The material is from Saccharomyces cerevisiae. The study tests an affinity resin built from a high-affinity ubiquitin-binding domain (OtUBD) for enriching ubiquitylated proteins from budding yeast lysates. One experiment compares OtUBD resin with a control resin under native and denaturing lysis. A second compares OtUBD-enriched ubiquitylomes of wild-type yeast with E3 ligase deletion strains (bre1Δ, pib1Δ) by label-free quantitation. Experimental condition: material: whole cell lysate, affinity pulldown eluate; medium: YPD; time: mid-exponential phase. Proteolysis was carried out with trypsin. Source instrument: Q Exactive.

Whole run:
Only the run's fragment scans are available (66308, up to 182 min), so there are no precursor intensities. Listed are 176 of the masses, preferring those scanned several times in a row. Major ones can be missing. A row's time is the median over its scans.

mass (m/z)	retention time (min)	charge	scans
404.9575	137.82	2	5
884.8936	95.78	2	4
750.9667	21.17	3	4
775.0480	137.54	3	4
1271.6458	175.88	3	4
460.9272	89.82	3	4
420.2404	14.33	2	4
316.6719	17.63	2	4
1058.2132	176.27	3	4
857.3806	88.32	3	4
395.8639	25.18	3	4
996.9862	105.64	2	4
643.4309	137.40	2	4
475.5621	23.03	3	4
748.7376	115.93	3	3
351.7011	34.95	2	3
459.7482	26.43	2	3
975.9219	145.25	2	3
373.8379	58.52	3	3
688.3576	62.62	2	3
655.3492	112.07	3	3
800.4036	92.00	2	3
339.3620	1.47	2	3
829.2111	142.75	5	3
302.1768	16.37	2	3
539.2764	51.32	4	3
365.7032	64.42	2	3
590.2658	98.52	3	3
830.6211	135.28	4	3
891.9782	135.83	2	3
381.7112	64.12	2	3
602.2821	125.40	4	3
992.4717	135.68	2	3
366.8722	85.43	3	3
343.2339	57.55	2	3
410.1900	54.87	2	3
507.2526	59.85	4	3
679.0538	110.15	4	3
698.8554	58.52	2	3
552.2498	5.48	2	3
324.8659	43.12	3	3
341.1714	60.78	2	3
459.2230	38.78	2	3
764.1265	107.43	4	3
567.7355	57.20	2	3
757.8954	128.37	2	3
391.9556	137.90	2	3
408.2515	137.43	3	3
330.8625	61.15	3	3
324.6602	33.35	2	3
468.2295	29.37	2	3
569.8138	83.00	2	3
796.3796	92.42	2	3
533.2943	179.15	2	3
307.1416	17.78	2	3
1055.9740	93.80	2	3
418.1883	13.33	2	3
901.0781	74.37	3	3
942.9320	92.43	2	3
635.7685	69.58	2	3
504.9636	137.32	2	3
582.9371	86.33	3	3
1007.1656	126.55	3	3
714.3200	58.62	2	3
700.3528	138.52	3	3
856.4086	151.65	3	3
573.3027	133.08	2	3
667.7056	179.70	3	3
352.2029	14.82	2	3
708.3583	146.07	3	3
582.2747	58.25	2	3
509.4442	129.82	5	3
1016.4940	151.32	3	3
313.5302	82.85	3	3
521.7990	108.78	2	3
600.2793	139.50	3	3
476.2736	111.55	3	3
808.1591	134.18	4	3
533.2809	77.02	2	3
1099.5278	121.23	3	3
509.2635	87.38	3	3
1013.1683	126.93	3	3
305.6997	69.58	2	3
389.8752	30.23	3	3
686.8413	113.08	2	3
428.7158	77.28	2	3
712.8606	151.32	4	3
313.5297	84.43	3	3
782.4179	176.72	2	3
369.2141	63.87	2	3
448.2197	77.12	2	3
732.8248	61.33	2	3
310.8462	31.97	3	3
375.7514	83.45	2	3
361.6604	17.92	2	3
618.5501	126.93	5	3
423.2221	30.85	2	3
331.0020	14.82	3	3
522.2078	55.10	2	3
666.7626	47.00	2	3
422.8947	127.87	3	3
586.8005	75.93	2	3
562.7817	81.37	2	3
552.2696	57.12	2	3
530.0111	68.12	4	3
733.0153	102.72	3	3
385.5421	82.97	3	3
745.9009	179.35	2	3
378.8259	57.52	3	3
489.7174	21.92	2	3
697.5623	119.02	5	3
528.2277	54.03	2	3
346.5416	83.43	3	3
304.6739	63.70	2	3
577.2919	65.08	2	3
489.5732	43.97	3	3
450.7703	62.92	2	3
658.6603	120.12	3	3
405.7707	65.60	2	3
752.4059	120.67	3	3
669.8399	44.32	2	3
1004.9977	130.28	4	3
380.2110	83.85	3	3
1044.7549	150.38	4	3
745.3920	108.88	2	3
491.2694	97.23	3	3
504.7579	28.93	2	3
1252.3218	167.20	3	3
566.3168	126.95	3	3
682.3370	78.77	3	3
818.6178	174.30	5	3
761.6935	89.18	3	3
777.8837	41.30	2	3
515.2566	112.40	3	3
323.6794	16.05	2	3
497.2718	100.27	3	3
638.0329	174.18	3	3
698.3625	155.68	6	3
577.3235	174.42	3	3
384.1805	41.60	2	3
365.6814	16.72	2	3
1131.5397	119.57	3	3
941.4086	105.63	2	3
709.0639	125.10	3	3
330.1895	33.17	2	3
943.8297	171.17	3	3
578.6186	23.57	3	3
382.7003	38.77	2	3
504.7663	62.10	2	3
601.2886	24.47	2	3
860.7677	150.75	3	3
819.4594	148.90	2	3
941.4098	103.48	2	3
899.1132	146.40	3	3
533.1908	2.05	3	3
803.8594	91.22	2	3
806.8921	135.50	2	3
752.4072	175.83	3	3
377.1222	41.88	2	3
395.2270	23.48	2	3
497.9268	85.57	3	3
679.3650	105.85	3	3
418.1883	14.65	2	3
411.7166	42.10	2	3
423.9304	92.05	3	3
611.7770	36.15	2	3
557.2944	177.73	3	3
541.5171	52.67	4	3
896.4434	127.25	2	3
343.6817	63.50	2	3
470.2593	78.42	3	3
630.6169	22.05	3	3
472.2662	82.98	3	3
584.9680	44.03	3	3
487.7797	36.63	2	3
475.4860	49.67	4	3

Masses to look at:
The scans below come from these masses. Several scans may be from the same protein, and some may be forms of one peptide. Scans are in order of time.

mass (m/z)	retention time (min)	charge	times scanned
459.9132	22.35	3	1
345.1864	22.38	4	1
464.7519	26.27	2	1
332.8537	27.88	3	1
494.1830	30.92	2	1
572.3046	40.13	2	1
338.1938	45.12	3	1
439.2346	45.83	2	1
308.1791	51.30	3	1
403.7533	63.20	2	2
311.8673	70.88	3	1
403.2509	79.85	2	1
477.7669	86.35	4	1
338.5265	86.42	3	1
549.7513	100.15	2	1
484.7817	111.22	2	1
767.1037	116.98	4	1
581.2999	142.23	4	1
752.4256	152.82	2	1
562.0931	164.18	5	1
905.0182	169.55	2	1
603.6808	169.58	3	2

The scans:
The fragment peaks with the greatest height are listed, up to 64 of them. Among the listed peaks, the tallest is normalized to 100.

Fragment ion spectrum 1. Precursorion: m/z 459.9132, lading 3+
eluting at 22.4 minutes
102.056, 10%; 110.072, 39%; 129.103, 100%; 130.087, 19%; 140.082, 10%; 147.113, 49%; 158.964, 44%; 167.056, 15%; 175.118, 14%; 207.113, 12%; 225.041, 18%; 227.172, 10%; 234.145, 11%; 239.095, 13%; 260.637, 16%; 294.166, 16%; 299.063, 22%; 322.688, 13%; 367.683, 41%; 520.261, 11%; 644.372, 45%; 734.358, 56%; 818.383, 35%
Sequence: HRPEVDPNTGKK [fairly high]
Protein: NAD(+) kinase (UTR1, P21373)
Matched peaks: 102.056 immonium E | 110.072 immonium H | 129.103 y1-18 | 130.087 y1-17 | 147.113 y1 | 260.637 b4^2 | 294.166 b2 | 322.688 y6^2 | 367.683 b6^2 | 520.261 b4 | 644.372 y6 | 734.358 b6

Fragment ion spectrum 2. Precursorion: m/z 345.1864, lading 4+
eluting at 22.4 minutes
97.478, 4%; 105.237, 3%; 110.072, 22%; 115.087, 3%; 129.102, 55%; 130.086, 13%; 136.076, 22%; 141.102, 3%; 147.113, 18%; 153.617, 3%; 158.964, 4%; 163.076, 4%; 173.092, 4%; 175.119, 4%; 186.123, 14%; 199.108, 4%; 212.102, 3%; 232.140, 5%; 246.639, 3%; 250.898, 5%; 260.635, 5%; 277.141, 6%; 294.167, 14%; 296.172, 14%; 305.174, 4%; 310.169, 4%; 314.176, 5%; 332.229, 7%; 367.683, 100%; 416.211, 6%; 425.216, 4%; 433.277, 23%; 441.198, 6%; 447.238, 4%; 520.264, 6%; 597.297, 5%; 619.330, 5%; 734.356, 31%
The same neutral mass as scan 1, at another charge and at about the same time. The peaks in common include that scan's b2, b4, b4^2, b6, b6^2 and y1.
Sequence: HRPEVDPNTGKK [high]
Protein: NAD(+) kinase (UTR1, P21373)
Matched peaks: 110.072 immonium H | 129.102 y1-18 | 130.086 y1-17 | 147.113 y1 | 186.123 GK internal | 212.102 PN internal | 260.635 b4^2 | 277.141 b2-17 | 294.167 b2 | 310.169 b5^2 | 314.176 y6-17^2 | 332.229 y3 | 367.683 b6^2 | 416.211 b7^2 | 433.277 y4 | 441.198 PEVD internal | 520.264 b4 | 619.330 b5 | 734.356 b6

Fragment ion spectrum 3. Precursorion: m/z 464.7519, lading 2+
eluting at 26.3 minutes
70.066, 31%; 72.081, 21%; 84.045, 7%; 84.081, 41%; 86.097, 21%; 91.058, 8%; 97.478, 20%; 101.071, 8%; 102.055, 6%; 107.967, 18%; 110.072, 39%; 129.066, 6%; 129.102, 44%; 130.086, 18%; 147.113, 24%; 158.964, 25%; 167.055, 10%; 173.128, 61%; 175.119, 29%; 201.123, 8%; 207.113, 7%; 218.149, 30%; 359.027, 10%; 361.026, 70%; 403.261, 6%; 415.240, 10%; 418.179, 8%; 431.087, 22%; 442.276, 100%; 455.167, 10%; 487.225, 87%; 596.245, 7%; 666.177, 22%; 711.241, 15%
Sequence: GASRDPGLR [fairly high]
Protein: Actin cytoskeleton-regulatory complex protein SLA1 (SLA1, P32790)
Matched peaks: 70.066 immonium P | 86.097 immonium L/I | 101.071 a2 | 129.066 b2 | 175.119 y1 | 442.276 y4 | 487.225 b5

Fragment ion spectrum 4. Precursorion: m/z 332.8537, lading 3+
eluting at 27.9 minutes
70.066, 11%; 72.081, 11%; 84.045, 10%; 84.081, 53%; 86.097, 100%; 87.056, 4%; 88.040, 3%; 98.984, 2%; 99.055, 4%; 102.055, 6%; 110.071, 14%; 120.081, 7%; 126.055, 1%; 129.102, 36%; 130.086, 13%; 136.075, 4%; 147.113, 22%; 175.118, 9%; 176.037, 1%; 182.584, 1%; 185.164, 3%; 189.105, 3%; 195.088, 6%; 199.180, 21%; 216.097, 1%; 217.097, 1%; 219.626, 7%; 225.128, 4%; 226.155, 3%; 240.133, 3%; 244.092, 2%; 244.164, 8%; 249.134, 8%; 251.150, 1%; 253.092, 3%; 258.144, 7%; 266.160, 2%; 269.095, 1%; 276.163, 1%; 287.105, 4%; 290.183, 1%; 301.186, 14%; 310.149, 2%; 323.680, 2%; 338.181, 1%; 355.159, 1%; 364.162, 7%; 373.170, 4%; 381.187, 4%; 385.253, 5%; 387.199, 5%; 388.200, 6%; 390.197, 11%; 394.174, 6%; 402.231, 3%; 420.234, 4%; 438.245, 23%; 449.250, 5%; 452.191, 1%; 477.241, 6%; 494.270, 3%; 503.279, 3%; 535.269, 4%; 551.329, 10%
Sequence: KHDLINEK [high]
Protein: Serine/threonine-protein phosphatase 2B catalytic subunit A2 (CMP2, P14747)
Matched peaks: 84.045 immonium E-18 | 84.081 immonium K-17 | 86.097 immonium L/I | 87.056 immonium N | 88.040 immonium D | 102.055 immonium E | 110.071 immonium H | 129.102 y1-18 | 130.086 y1-17 | 147.113 y1 | 182.584 b3-17^2 | 249.134 b2-17 | 258.144 y2-18 | 266.160 b2 | 364.162 b3-17 | 373.170 y3-17 | 381.187 b3 | 390.197 y3 | 477.241 b4-17 | 494.270 b4 | 503.279 y4

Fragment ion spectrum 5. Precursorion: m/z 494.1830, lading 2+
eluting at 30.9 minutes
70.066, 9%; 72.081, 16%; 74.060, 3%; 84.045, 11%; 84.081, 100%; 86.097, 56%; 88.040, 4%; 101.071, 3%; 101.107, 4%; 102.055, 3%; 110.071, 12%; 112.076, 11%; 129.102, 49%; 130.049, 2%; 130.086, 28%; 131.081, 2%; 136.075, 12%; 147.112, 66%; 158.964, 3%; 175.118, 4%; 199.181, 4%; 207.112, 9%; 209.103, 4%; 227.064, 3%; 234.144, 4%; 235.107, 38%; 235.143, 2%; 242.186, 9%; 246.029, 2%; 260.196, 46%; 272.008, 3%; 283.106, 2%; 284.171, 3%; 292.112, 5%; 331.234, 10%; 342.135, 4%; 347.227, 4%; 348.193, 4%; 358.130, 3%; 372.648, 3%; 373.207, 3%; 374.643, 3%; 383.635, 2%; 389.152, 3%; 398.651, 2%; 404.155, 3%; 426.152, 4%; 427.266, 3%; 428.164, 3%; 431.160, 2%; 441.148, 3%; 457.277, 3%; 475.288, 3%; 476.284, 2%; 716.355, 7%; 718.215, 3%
Sequence: no confident match

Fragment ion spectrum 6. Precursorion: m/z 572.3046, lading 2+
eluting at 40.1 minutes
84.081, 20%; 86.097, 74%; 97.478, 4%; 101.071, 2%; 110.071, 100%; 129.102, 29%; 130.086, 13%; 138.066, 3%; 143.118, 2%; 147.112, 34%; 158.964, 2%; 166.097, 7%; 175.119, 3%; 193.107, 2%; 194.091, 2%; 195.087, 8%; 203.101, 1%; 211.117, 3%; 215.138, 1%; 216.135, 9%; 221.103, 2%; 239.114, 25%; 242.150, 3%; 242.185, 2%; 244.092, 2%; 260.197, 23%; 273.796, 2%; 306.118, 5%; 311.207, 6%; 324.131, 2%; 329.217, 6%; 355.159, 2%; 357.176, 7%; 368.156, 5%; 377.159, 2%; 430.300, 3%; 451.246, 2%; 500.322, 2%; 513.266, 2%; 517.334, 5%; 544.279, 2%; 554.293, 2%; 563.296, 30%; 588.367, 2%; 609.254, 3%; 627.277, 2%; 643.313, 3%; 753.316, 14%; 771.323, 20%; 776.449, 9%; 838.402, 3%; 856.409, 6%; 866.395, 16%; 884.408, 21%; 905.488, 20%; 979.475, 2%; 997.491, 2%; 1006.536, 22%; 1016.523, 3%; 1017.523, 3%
Sequence: HTESTASGIIK [high]
Protein: Actin cytoskeleton-regulatory complex protein SLA1 (SLA1, P32790)
Matched peaks: 84.081 immonium K-17 | 86.097 immonium L/I | 110.071 immonium H | 129.102 y1-18 | 130.086 y1-17 | 147.112 y1 | 211.117 a2 | 221.103 b2-18 | 239.114 b2 | 242.185 y2-18 | 260.197 y2 | 368.156 b3 | 377.159 b8-18^2 | 430.300 y4 | 517.334 y5 | 563.296 p-18^2 | 588.367 y6 | 609.254 b6-18 | 627.277 b6 | 753.316 b8-18 | 771.323 b8 | 776.449 y8 | 856.409 a9 | 866.395 b9-18 | 884.408 b9 | 905.488 y9 | 979.475 b10-18 | 997.491 b10 | 1006.536 y10

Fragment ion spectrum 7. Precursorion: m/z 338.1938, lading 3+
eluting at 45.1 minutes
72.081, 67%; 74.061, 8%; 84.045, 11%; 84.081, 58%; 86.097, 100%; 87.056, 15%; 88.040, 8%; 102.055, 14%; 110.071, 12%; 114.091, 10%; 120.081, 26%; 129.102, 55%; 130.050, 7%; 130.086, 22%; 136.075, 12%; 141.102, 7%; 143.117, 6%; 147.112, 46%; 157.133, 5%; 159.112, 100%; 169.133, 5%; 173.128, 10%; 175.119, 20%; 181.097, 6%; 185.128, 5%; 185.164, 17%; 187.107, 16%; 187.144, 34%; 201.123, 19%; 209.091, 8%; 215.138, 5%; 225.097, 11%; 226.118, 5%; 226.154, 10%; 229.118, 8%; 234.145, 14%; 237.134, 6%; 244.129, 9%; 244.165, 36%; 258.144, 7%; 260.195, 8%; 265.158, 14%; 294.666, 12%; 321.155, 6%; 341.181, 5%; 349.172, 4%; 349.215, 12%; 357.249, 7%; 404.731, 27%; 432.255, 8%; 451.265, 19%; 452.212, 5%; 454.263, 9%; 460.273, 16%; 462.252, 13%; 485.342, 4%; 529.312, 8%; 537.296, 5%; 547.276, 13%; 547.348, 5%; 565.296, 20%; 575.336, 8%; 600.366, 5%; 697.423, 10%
Sequence: SVEPDKLPK [high]
Protein: YAP1-binding protein 1 (YBP1, P38315)
Matched peaks: 72.081 immonium V | 74.061 y1^2 | 84.045 immonium E-18 | 84.081 immonium K-17 | 86.097 immonium L/I | 88.040 immonium D | 102.055 immonium E | 129.102 y1-18 | 130.086 y1-17 | 147.112 y1 | 159.112 a2 | 187.107 b2 | 201.123 VE-28 internal | 226.154 y2-18 | 229.118 VE internal | 244.129 DK internal | 244.165 y2 | 341.181 PDK internal | 349.215 y6^2 | 357.249 y3 | 404.731 y7-18^2 | 454.263 y8-18^2 | 485.342 y4 | 600.366 y5 | 697.423 y6

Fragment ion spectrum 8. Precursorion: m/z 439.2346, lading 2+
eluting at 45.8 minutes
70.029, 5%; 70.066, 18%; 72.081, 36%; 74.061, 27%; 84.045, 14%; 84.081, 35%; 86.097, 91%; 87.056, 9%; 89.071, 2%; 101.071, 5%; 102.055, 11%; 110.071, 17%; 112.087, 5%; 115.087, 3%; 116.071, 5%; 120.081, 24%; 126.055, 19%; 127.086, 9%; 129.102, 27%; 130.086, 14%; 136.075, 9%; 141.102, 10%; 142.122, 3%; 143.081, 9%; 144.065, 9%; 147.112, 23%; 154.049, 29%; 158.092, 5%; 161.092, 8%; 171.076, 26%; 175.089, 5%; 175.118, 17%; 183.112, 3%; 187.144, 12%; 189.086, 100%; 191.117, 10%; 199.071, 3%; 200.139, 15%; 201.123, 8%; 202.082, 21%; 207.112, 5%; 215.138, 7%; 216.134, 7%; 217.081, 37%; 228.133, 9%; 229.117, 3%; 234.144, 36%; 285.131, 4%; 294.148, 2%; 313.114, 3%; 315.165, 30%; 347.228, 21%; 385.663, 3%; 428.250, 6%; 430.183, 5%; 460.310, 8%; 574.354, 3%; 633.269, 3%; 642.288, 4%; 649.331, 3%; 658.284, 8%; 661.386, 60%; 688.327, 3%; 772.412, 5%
Sequence: SESNLLSK [high]
Protein: Actin cytoskeleton-regulatory complex protein SLA1 (SLA1, P32790)
Matched peaks: 84.045 immonium E-18 | 84.081 immonium K-17 | 86.097 immonium L/I | 87.056 immonium N | 102.055 immonium E | 129.102 y1-18 | 130.086 y1-17 | 147.112 y1 | 183.112 LS-18 internal | 189.086 a2 | 199.071 b2-18 | 200.139 NL-28 internal | 201.123 LS internal | 202.082 SN internal | 216.134 y2-18 | 217.081 b2 | 228.133 NL internal | 234.144 y2 | 315.165 SNL internal | 347.228 y3 | 428.250 SNLL internal | 460.310 y4 | 574.354 y5 | 661.386 y6 | 772.412 y7-18

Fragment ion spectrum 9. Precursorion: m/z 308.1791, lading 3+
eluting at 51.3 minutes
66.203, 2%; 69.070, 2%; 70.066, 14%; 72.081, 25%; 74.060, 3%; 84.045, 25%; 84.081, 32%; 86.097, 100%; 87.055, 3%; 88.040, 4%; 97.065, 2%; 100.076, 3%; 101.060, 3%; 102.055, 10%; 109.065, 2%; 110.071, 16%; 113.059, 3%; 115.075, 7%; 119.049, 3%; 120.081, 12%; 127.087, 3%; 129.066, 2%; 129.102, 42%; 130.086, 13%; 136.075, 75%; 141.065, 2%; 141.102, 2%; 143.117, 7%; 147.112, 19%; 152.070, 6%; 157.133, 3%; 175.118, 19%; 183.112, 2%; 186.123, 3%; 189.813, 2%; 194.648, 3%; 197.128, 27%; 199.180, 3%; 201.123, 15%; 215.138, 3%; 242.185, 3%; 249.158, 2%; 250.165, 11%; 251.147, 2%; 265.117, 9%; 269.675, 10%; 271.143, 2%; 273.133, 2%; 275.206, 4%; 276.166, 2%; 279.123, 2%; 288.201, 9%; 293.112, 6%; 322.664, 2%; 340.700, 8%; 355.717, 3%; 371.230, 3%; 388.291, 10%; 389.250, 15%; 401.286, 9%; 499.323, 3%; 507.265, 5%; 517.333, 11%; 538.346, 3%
Sequence: ELYELKK [fairly high]
Protein: Actin cytoskeleton-regulatory complex protein SLA1 (SLA1, P32790)
Matched peaks: 74.060 y1^2 | 84.045 immonium E-18 | 84.081 immonium K-17 | 86.097 immonium L/I | 102.055 a1 | 129.102 y1-18 | 130.086 y1-17 | 136.075 immonium Y | 147.112 y1 | 194.648 y3^2 | 215.138 a2 | 242.185 LK internal | 250.165 y4-18^2 | 265.117 YE-28 internal | 275.206 y2 | 293.112 YE internal | 340.700 y5^2 | 371.230 ELK internal | 388.291 y3 | 499.323 y4-18 | 517.333 y4

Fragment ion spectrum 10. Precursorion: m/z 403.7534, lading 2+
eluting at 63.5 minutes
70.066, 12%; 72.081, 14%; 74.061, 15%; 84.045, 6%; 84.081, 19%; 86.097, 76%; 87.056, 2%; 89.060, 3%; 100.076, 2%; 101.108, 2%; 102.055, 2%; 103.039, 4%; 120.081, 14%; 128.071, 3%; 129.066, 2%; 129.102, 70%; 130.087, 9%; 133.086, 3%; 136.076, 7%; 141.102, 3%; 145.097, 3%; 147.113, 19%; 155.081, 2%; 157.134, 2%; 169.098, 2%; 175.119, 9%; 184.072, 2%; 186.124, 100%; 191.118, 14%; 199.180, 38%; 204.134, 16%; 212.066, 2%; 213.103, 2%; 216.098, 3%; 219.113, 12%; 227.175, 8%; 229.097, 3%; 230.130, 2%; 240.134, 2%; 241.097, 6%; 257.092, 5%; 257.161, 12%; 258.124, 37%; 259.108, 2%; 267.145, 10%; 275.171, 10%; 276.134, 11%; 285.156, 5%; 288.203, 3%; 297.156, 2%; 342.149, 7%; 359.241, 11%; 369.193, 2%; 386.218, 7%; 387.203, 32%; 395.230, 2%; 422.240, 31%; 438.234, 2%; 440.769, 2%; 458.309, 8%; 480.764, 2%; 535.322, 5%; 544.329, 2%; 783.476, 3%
Sequence: no reliable match

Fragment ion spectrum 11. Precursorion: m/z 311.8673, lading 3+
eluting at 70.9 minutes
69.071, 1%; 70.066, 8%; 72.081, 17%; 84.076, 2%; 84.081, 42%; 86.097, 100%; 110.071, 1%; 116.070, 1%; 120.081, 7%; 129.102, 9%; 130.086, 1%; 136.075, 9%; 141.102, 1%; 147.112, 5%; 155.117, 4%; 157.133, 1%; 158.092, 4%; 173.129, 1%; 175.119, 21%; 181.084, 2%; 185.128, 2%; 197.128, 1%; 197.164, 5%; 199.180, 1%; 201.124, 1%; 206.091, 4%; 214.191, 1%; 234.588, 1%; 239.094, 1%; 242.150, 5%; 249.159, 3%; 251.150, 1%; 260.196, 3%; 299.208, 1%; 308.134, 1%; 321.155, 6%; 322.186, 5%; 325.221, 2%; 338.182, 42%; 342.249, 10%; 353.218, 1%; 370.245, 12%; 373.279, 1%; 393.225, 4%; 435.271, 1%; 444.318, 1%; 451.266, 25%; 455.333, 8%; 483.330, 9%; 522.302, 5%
Sequence: KIGALLYR [high]
Protein: Clathrin heavy chain (CHC1, P22137)
Matched peaks: 84.081 immonium K-17 | 86.097 immonium L/I | 136.075 immonium Y | 141.102 b3-18^2 | 157.133 AL-28 internal | 158.092 y1-17 | 175.119 y1 | 185.128 AL internal | 214.191 a2 | 242.150 IGA internal | 299.208 b3 | 321.155 y2-17 | 338.182 y2 | 342.249 a4 | 353.218 b4-17 | 370.245 b4 | 451.266 y3 | 455.333 a5 | 483.330 b5
Probably mixed in: LHAAVALIK [z=3] - 147.112 y1 | 251.150 b2 | 260.196 y2 | 322.186 b3 | 373.279 y3 | 393.225 b4 | 444.318 y4

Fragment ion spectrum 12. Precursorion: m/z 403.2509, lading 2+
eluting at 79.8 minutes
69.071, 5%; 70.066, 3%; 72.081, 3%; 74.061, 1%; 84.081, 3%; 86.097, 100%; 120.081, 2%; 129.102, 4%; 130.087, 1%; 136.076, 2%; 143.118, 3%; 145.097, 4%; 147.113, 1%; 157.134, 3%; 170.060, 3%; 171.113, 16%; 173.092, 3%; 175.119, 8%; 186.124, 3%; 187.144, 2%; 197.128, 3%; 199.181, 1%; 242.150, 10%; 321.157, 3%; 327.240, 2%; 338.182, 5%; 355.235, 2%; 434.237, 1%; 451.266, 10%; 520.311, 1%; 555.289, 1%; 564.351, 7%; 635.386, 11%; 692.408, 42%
Against scan 11, the neutral mass is about 128.09 Da lighter. Recurring here: scan 11's y1, y2 and y3. Moved by the same mass: scan 11's b3 to 171.113 (b2 here), b4 to 242.150 (b3 here), b5 to 355.235 (b4 here).
Sequence: IGALLYR [high]
Protein: Clathrin heavy chain (CHC1, P22137)
Matched peaks: 86.097 immonium L/I | 136.076 immonium Y | 143.118 a2 | 171.113 b2 | 175.119 y1 | 242.150 b3 | 321.157 y2-17 | 327.240 a4 | 338.182 y2 | 355.235 b4 | 434.237 y3-17 | 451.266 y3 | 564.351 y4 | 635.386 y5 | 692.408 y6

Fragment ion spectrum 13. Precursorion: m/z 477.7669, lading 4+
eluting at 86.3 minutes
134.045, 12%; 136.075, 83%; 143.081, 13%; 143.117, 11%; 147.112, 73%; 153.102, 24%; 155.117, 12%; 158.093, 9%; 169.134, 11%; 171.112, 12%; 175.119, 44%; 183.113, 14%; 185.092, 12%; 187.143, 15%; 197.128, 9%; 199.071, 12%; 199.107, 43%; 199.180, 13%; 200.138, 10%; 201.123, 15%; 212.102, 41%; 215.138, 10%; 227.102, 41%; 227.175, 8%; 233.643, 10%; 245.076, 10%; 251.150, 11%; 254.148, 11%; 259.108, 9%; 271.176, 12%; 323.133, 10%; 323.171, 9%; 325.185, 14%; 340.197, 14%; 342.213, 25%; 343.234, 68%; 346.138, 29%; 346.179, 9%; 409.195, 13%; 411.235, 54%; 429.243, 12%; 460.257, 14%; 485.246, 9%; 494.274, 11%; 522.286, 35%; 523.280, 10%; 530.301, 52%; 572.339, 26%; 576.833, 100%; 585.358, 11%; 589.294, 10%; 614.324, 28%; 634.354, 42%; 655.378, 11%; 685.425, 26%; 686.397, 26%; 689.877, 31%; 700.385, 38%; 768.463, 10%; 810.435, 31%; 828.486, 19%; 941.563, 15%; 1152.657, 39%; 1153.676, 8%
Sequence: KAAASTPEPNLKDLEPVK [high]
Protein: Actin cytoskeleton-regulatory complex protein SLA1 (SLA1, P32790)
Matched peaks: 143.081 AA internal | 147.112 y1 | 169.134 PV-28 internal | 171.112 TP-28 internal | 183.113 b2-17 | 197.128 PV internal | 199.107 TP internal | 200.138 b2 | 212.102 PN internal | 227.102 PE internal | 254.148 b3-17 | 271.176 b3 | 325.185 b4-17 | 342.213 b4 | 343.234 y3 | 411.235 b5-18 | 429.243 b5 | 460.257 y12^3 | 576.833 y10^2 | 585.358 y5 | 689.877 y12^2 | 700.385 y6 | 810.435 y15-18^2 | 828.486 y7 | 941.563 y8 | 1152.657 y10

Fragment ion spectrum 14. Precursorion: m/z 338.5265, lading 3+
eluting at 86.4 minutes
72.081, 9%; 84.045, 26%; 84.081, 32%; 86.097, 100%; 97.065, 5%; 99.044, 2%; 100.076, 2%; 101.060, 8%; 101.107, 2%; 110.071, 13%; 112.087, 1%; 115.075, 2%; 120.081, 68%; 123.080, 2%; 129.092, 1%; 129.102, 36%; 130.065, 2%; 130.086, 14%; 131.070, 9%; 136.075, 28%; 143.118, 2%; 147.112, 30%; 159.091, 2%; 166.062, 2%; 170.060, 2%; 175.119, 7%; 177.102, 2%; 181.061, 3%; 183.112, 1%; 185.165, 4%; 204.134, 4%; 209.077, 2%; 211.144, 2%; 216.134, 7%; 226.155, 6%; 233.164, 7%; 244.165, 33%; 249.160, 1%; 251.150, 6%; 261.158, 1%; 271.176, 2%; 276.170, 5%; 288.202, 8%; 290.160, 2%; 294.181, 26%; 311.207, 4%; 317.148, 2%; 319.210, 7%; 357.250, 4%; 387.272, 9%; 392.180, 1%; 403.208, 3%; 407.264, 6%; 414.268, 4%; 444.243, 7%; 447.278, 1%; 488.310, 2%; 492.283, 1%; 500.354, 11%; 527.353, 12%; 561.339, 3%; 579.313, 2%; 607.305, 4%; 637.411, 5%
Sequence: SKLDYIFK [high]
Protein: Structural maintenance of chromosomes protein 1 (SMC1, P32908)
Matched peaks: 84.081 immonium K-17 | 86.097 immonium L/I | 101.107 immonium K | 120.081 immonium F | 129.102 y1-18 | 130.086 y1-17 | 136.075 immonium Y | 147.112 y1 | 204.134 y3^2 | 216.134 b2 | 233.164 IF-28 internal | 261.158 IF internal | 276.170 y2-18 | 294.181 y2 | 311.207 b3-18 | 392.180 LDY internal | 407.264 y3 | 444.243 b4 | 579.313 a5 | 607.305 b5

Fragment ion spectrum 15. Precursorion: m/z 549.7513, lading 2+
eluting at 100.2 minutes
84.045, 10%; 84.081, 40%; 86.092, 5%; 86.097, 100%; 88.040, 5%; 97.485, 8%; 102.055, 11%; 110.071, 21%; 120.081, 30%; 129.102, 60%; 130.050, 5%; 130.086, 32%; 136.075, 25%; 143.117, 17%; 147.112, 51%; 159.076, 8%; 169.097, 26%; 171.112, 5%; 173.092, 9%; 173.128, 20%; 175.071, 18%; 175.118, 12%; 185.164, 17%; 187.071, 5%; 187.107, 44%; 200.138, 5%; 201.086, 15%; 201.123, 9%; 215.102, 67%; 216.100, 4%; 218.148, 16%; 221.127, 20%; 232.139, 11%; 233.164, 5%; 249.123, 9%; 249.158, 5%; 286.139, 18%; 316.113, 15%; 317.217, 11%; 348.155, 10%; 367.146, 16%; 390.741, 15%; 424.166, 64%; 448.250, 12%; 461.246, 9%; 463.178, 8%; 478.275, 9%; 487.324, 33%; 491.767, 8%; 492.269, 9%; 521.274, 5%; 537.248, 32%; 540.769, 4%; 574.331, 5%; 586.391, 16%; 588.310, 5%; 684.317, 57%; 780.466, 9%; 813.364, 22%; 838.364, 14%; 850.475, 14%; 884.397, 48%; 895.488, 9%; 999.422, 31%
Sequence: VDAEFIGC(+45.99)AK [high]
Protein: Actin cytoskeleton-regulatory complex protein SLA1 (SLA1, P32790)
Matched peaks: 84.045 immonium E-18 | 84.081 immonium K-17 | 86.097 immonium L/I | 88.040 immonium D | 102.055 immonium E | 120.081 immonium F | 129.102 y1-18 | 130.086 y1-17 | 143.117 IG-28 internal | 147.112 y1 | 159.076 DA-28 internal | 171.112 IG internal | 173.092 AE-28 internal | 187.071 DA internal | 187.107 a2 | 200.138 y2-18 | 201.086 AE internal | 201.123 y2-17 | 215.102 b2 | 218.148 y2 | 286.139 b3 | 316.113 DAE internal | 348.155 AEF internal | 367.146 y3 | 424.166 y4 | 463.178 DAEF internal | 537.248 y5 | 684.317 y6 | 813.364 y7 | 884.397 y8 | 999.422 y9

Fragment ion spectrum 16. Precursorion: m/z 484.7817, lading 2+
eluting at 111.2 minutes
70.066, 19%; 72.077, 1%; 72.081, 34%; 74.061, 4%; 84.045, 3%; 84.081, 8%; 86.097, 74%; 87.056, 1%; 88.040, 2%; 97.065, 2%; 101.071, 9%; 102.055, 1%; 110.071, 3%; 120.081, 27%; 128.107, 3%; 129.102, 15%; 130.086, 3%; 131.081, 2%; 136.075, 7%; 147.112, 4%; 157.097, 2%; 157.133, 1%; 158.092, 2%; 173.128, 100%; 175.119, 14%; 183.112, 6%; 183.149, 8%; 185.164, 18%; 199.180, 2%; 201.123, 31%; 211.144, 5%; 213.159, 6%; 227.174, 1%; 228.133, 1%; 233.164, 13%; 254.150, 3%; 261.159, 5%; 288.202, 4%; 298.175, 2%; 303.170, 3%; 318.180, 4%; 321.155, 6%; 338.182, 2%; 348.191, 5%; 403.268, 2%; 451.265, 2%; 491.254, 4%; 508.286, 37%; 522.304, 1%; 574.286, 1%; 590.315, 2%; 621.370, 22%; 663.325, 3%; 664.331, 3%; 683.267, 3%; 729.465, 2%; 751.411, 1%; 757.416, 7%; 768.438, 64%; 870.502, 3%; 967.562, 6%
Sequence: TVFLGIYR [high]
Protein: Actin cytoskeleton-regulatory complex protein SLA1 (SLA1, P32790)
Matched peaks: 72.081 immonium V | 74.061 a1 | 86.097 immonium L/I | 120.081 immonium F | 136.075 immonium Y | 158.092 y1-17 | 173.128 a2 | 175.119 y1 | 183.112 b2-18 | 201.123 b2 | 233.164 FL-28 internal | 261.159 FL internal | 318.180 FLG internal | 321.155 y2-17 | 338.182 y2 | 348.191 b3 | 451.265 y3 | 508.286 y4 | 621.370 y5 | 751.411 y6-17 | 768.438 y6

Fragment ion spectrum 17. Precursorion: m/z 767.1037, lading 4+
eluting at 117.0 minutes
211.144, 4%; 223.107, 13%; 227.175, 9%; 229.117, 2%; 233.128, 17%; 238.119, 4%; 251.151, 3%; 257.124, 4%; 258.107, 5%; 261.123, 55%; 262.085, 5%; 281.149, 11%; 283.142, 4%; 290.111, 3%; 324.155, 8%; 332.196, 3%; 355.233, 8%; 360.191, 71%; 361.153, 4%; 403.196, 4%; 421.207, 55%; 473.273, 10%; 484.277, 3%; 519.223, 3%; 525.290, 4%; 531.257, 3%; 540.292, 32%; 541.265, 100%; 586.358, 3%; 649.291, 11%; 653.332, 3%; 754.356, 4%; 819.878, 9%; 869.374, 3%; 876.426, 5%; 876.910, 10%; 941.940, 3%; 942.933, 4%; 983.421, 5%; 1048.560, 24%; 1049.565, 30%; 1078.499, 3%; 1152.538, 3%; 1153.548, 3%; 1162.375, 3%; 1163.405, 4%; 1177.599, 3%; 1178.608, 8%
Sequence: KSGSNEEHKDGQPLMLMNSAM(+15.99)NVQPTGF as its M+2 isotope [very low]; KSGSNEEHKDGQPLMLMN(+0.98)SAM(+15.99)NVQPTGF as its M+1 isotope [very low]; KSGSNEEHKDGQPLMLMNSAM(+15.99)N(+0.98)VQPTGF as its M+1 isotope [very low]
Protein: Clathrin heavy chain (CHC1, P22137)
Matched peaks (first sequence): 223.107 y2 | 283.142 GQP internal | 324.155 y3 | 360.191 b4 | 361.153 M(+15.99)NV internal | 403.196 y4-18 | 421.207 y4 | 531.257 y5-18 | 649.291 b12^2 | 754.356 b14^2 | 819.878 b15^2 | 869.374 b8 | 876.426 b16^2 | 941.940 b17^2

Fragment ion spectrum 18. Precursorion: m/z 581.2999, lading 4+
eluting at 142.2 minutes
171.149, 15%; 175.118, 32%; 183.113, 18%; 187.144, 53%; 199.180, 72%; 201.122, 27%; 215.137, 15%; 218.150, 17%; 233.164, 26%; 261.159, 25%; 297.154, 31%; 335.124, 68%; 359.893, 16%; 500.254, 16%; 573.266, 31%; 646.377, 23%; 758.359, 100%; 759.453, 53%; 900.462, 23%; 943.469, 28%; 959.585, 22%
Sequence: unidentified

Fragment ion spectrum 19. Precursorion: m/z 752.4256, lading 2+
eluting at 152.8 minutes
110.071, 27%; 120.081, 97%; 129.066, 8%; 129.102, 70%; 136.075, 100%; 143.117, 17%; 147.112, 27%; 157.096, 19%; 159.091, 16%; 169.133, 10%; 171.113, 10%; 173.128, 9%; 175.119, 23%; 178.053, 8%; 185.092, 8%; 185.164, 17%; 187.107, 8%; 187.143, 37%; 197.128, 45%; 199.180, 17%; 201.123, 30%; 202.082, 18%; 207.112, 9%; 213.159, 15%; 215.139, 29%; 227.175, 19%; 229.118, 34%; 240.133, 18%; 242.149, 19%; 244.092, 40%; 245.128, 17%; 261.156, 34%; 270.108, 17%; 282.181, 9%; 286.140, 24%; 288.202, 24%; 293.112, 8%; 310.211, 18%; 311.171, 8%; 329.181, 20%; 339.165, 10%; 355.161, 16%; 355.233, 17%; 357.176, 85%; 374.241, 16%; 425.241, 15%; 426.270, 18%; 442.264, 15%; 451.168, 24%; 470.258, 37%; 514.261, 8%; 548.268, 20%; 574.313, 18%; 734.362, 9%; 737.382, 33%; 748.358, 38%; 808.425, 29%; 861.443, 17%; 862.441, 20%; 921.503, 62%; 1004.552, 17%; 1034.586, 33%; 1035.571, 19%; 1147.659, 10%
Sequence: IDGALILAYAELNK [high]
Protein: Clathrin heavy chain (CHC1, P22137)
Matched peaks: 129.102 y1-18 | 136.075 immonium Y | 147.112 y1 | 201.123 a2 | 229.118 b2 | 242.149 GAL internal | 244.092 DGA internal | 261.156 y2 | 286.140 b3 | 329.181 a4 | 339.165 b4-18 | 355.233 GALI internal | 357.176 b4 | 374.241 y3 | 442.264 a5 | 470.258 b5 | 574.313 y5 | 737.382 y6 | 808.425 y7 | 921.503 y8 | 1034.586 y9 | 1147.659 y10

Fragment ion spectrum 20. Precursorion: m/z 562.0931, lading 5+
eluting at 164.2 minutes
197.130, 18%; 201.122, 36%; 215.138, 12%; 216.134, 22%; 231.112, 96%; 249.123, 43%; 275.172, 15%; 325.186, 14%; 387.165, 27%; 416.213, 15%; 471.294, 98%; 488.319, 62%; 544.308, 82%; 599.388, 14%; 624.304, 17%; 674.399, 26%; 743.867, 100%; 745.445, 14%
Sequence: unknown

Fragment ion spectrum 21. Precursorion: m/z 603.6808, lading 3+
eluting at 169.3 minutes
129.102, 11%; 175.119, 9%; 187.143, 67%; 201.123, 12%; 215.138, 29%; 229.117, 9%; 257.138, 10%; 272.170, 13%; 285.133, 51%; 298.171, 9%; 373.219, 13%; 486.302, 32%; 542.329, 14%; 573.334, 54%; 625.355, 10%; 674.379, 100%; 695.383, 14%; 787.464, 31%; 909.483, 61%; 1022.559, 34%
Sequence: FHPSLLVDLLTSLTPR [high]
Protein: Clathrin heavy chain (CHC1, P22137)
Matched peaks: 175.119 y1 | 187.143 LT-28 internal | 201.123 SL internal | 215.138 LT internal | 229.117 DL internal | 257.138 a2 | 272.170 y2 | 285.133 b2 | 373.219 y3 | 486.302 y4 | 573.334 y5 | 625.355 PSLLVD internal | 674.379 y6 | 695.383 b6 | 787.464 y7 | 909.483 b8 | 1022.559 b9

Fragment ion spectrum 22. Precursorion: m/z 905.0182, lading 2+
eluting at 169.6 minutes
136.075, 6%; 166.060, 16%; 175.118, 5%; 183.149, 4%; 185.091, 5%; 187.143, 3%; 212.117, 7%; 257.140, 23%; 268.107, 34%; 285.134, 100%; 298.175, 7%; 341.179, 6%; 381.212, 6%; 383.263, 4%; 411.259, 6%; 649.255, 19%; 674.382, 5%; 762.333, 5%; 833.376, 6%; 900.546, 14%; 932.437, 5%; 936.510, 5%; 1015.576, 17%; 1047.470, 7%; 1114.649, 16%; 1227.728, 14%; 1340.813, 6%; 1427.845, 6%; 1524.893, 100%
The same neutral mass as scan 21, at another charge and at about the same time. Shared peaks include scan 21's b2, y1 and y6.
Sequence: FHPSLLVDLLTSLTPR [high]
Protein: Clathrin heavy chain (CHC1, P22137)
Matched peaks: 175.118 y1 | 185.091 PS internal | 257.140 a2 | 285.134 b2 | 298.175 PSL internal | 411.259 PSLL internal | 674.382 y6 | 900.546 y8 | 1015.576 y9 | 1114.649 y10 | 1227.728 y11 | 1340.813 y12 | 1427.845 y13 | 1524.893 y14

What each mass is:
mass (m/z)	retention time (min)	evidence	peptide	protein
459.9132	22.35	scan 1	HRPEVDPNTGKK	UTR1
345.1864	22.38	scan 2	HRPEVDPNTGKK	UTR1
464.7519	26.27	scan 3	GASRDPGLR	SLA1
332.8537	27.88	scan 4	KHDLINEK	CMP2
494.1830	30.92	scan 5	unknown	-
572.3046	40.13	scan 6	HTESTASGIIK	SLA1
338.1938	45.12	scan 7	SVEPDKLPK	YBP1
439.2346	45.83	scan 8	SESNLLSK	SLA1
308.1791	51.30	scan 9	ELYELKK	SLA1
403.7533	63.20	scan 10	unknown	-
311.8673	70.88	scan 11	KIGALLYR	CHC1
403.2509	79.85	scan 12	IGALLYR	CHC1
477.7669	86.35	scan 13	KAAASTPEPNLKDLEPVK	SLA1
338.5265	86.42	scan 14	SKLDYIFK	SMC1
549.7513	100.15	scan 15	VDAEFIGC(+45.99)AK	SLA1
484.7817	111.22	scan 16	TVFLGIYR	SLA1
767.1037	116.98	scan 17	KSGSNEEHKDGQPLMLMNSAM(+15.99)NVQPTGF as its M+2 isotope (uncertain)	CHC1
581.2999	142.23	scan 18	unknown	-
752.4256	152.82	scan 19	IDGALILAYAELNK	CHC1
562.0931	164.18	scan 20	unknown	-
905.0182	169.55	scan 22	FHPSLLVDLLTSLTPR	CHC1
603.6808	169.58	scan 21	FHPSLLVDLLTSLTPR	CHC1

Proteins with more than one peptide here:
- Scans 3, 6, 8, 9, 13, 15 and 16: 7 peptides of Actin cytoskeleton-regulatory complex protein SLA1 (SLA1, P32790). These scans cover residues 2-9, 338-346, 418-428, 509-518, 597-603, 785-792 and 813-830 of its 1244 residues.
- Scans 11, 12, 17, 19, 21 and 22: 5 peptides of Clathrin heavy chain (CHC1, P22137). These scans cover residues 1175-1188, 1420-1435, 1515-1522 and 1626-1653 of its 1653 residues.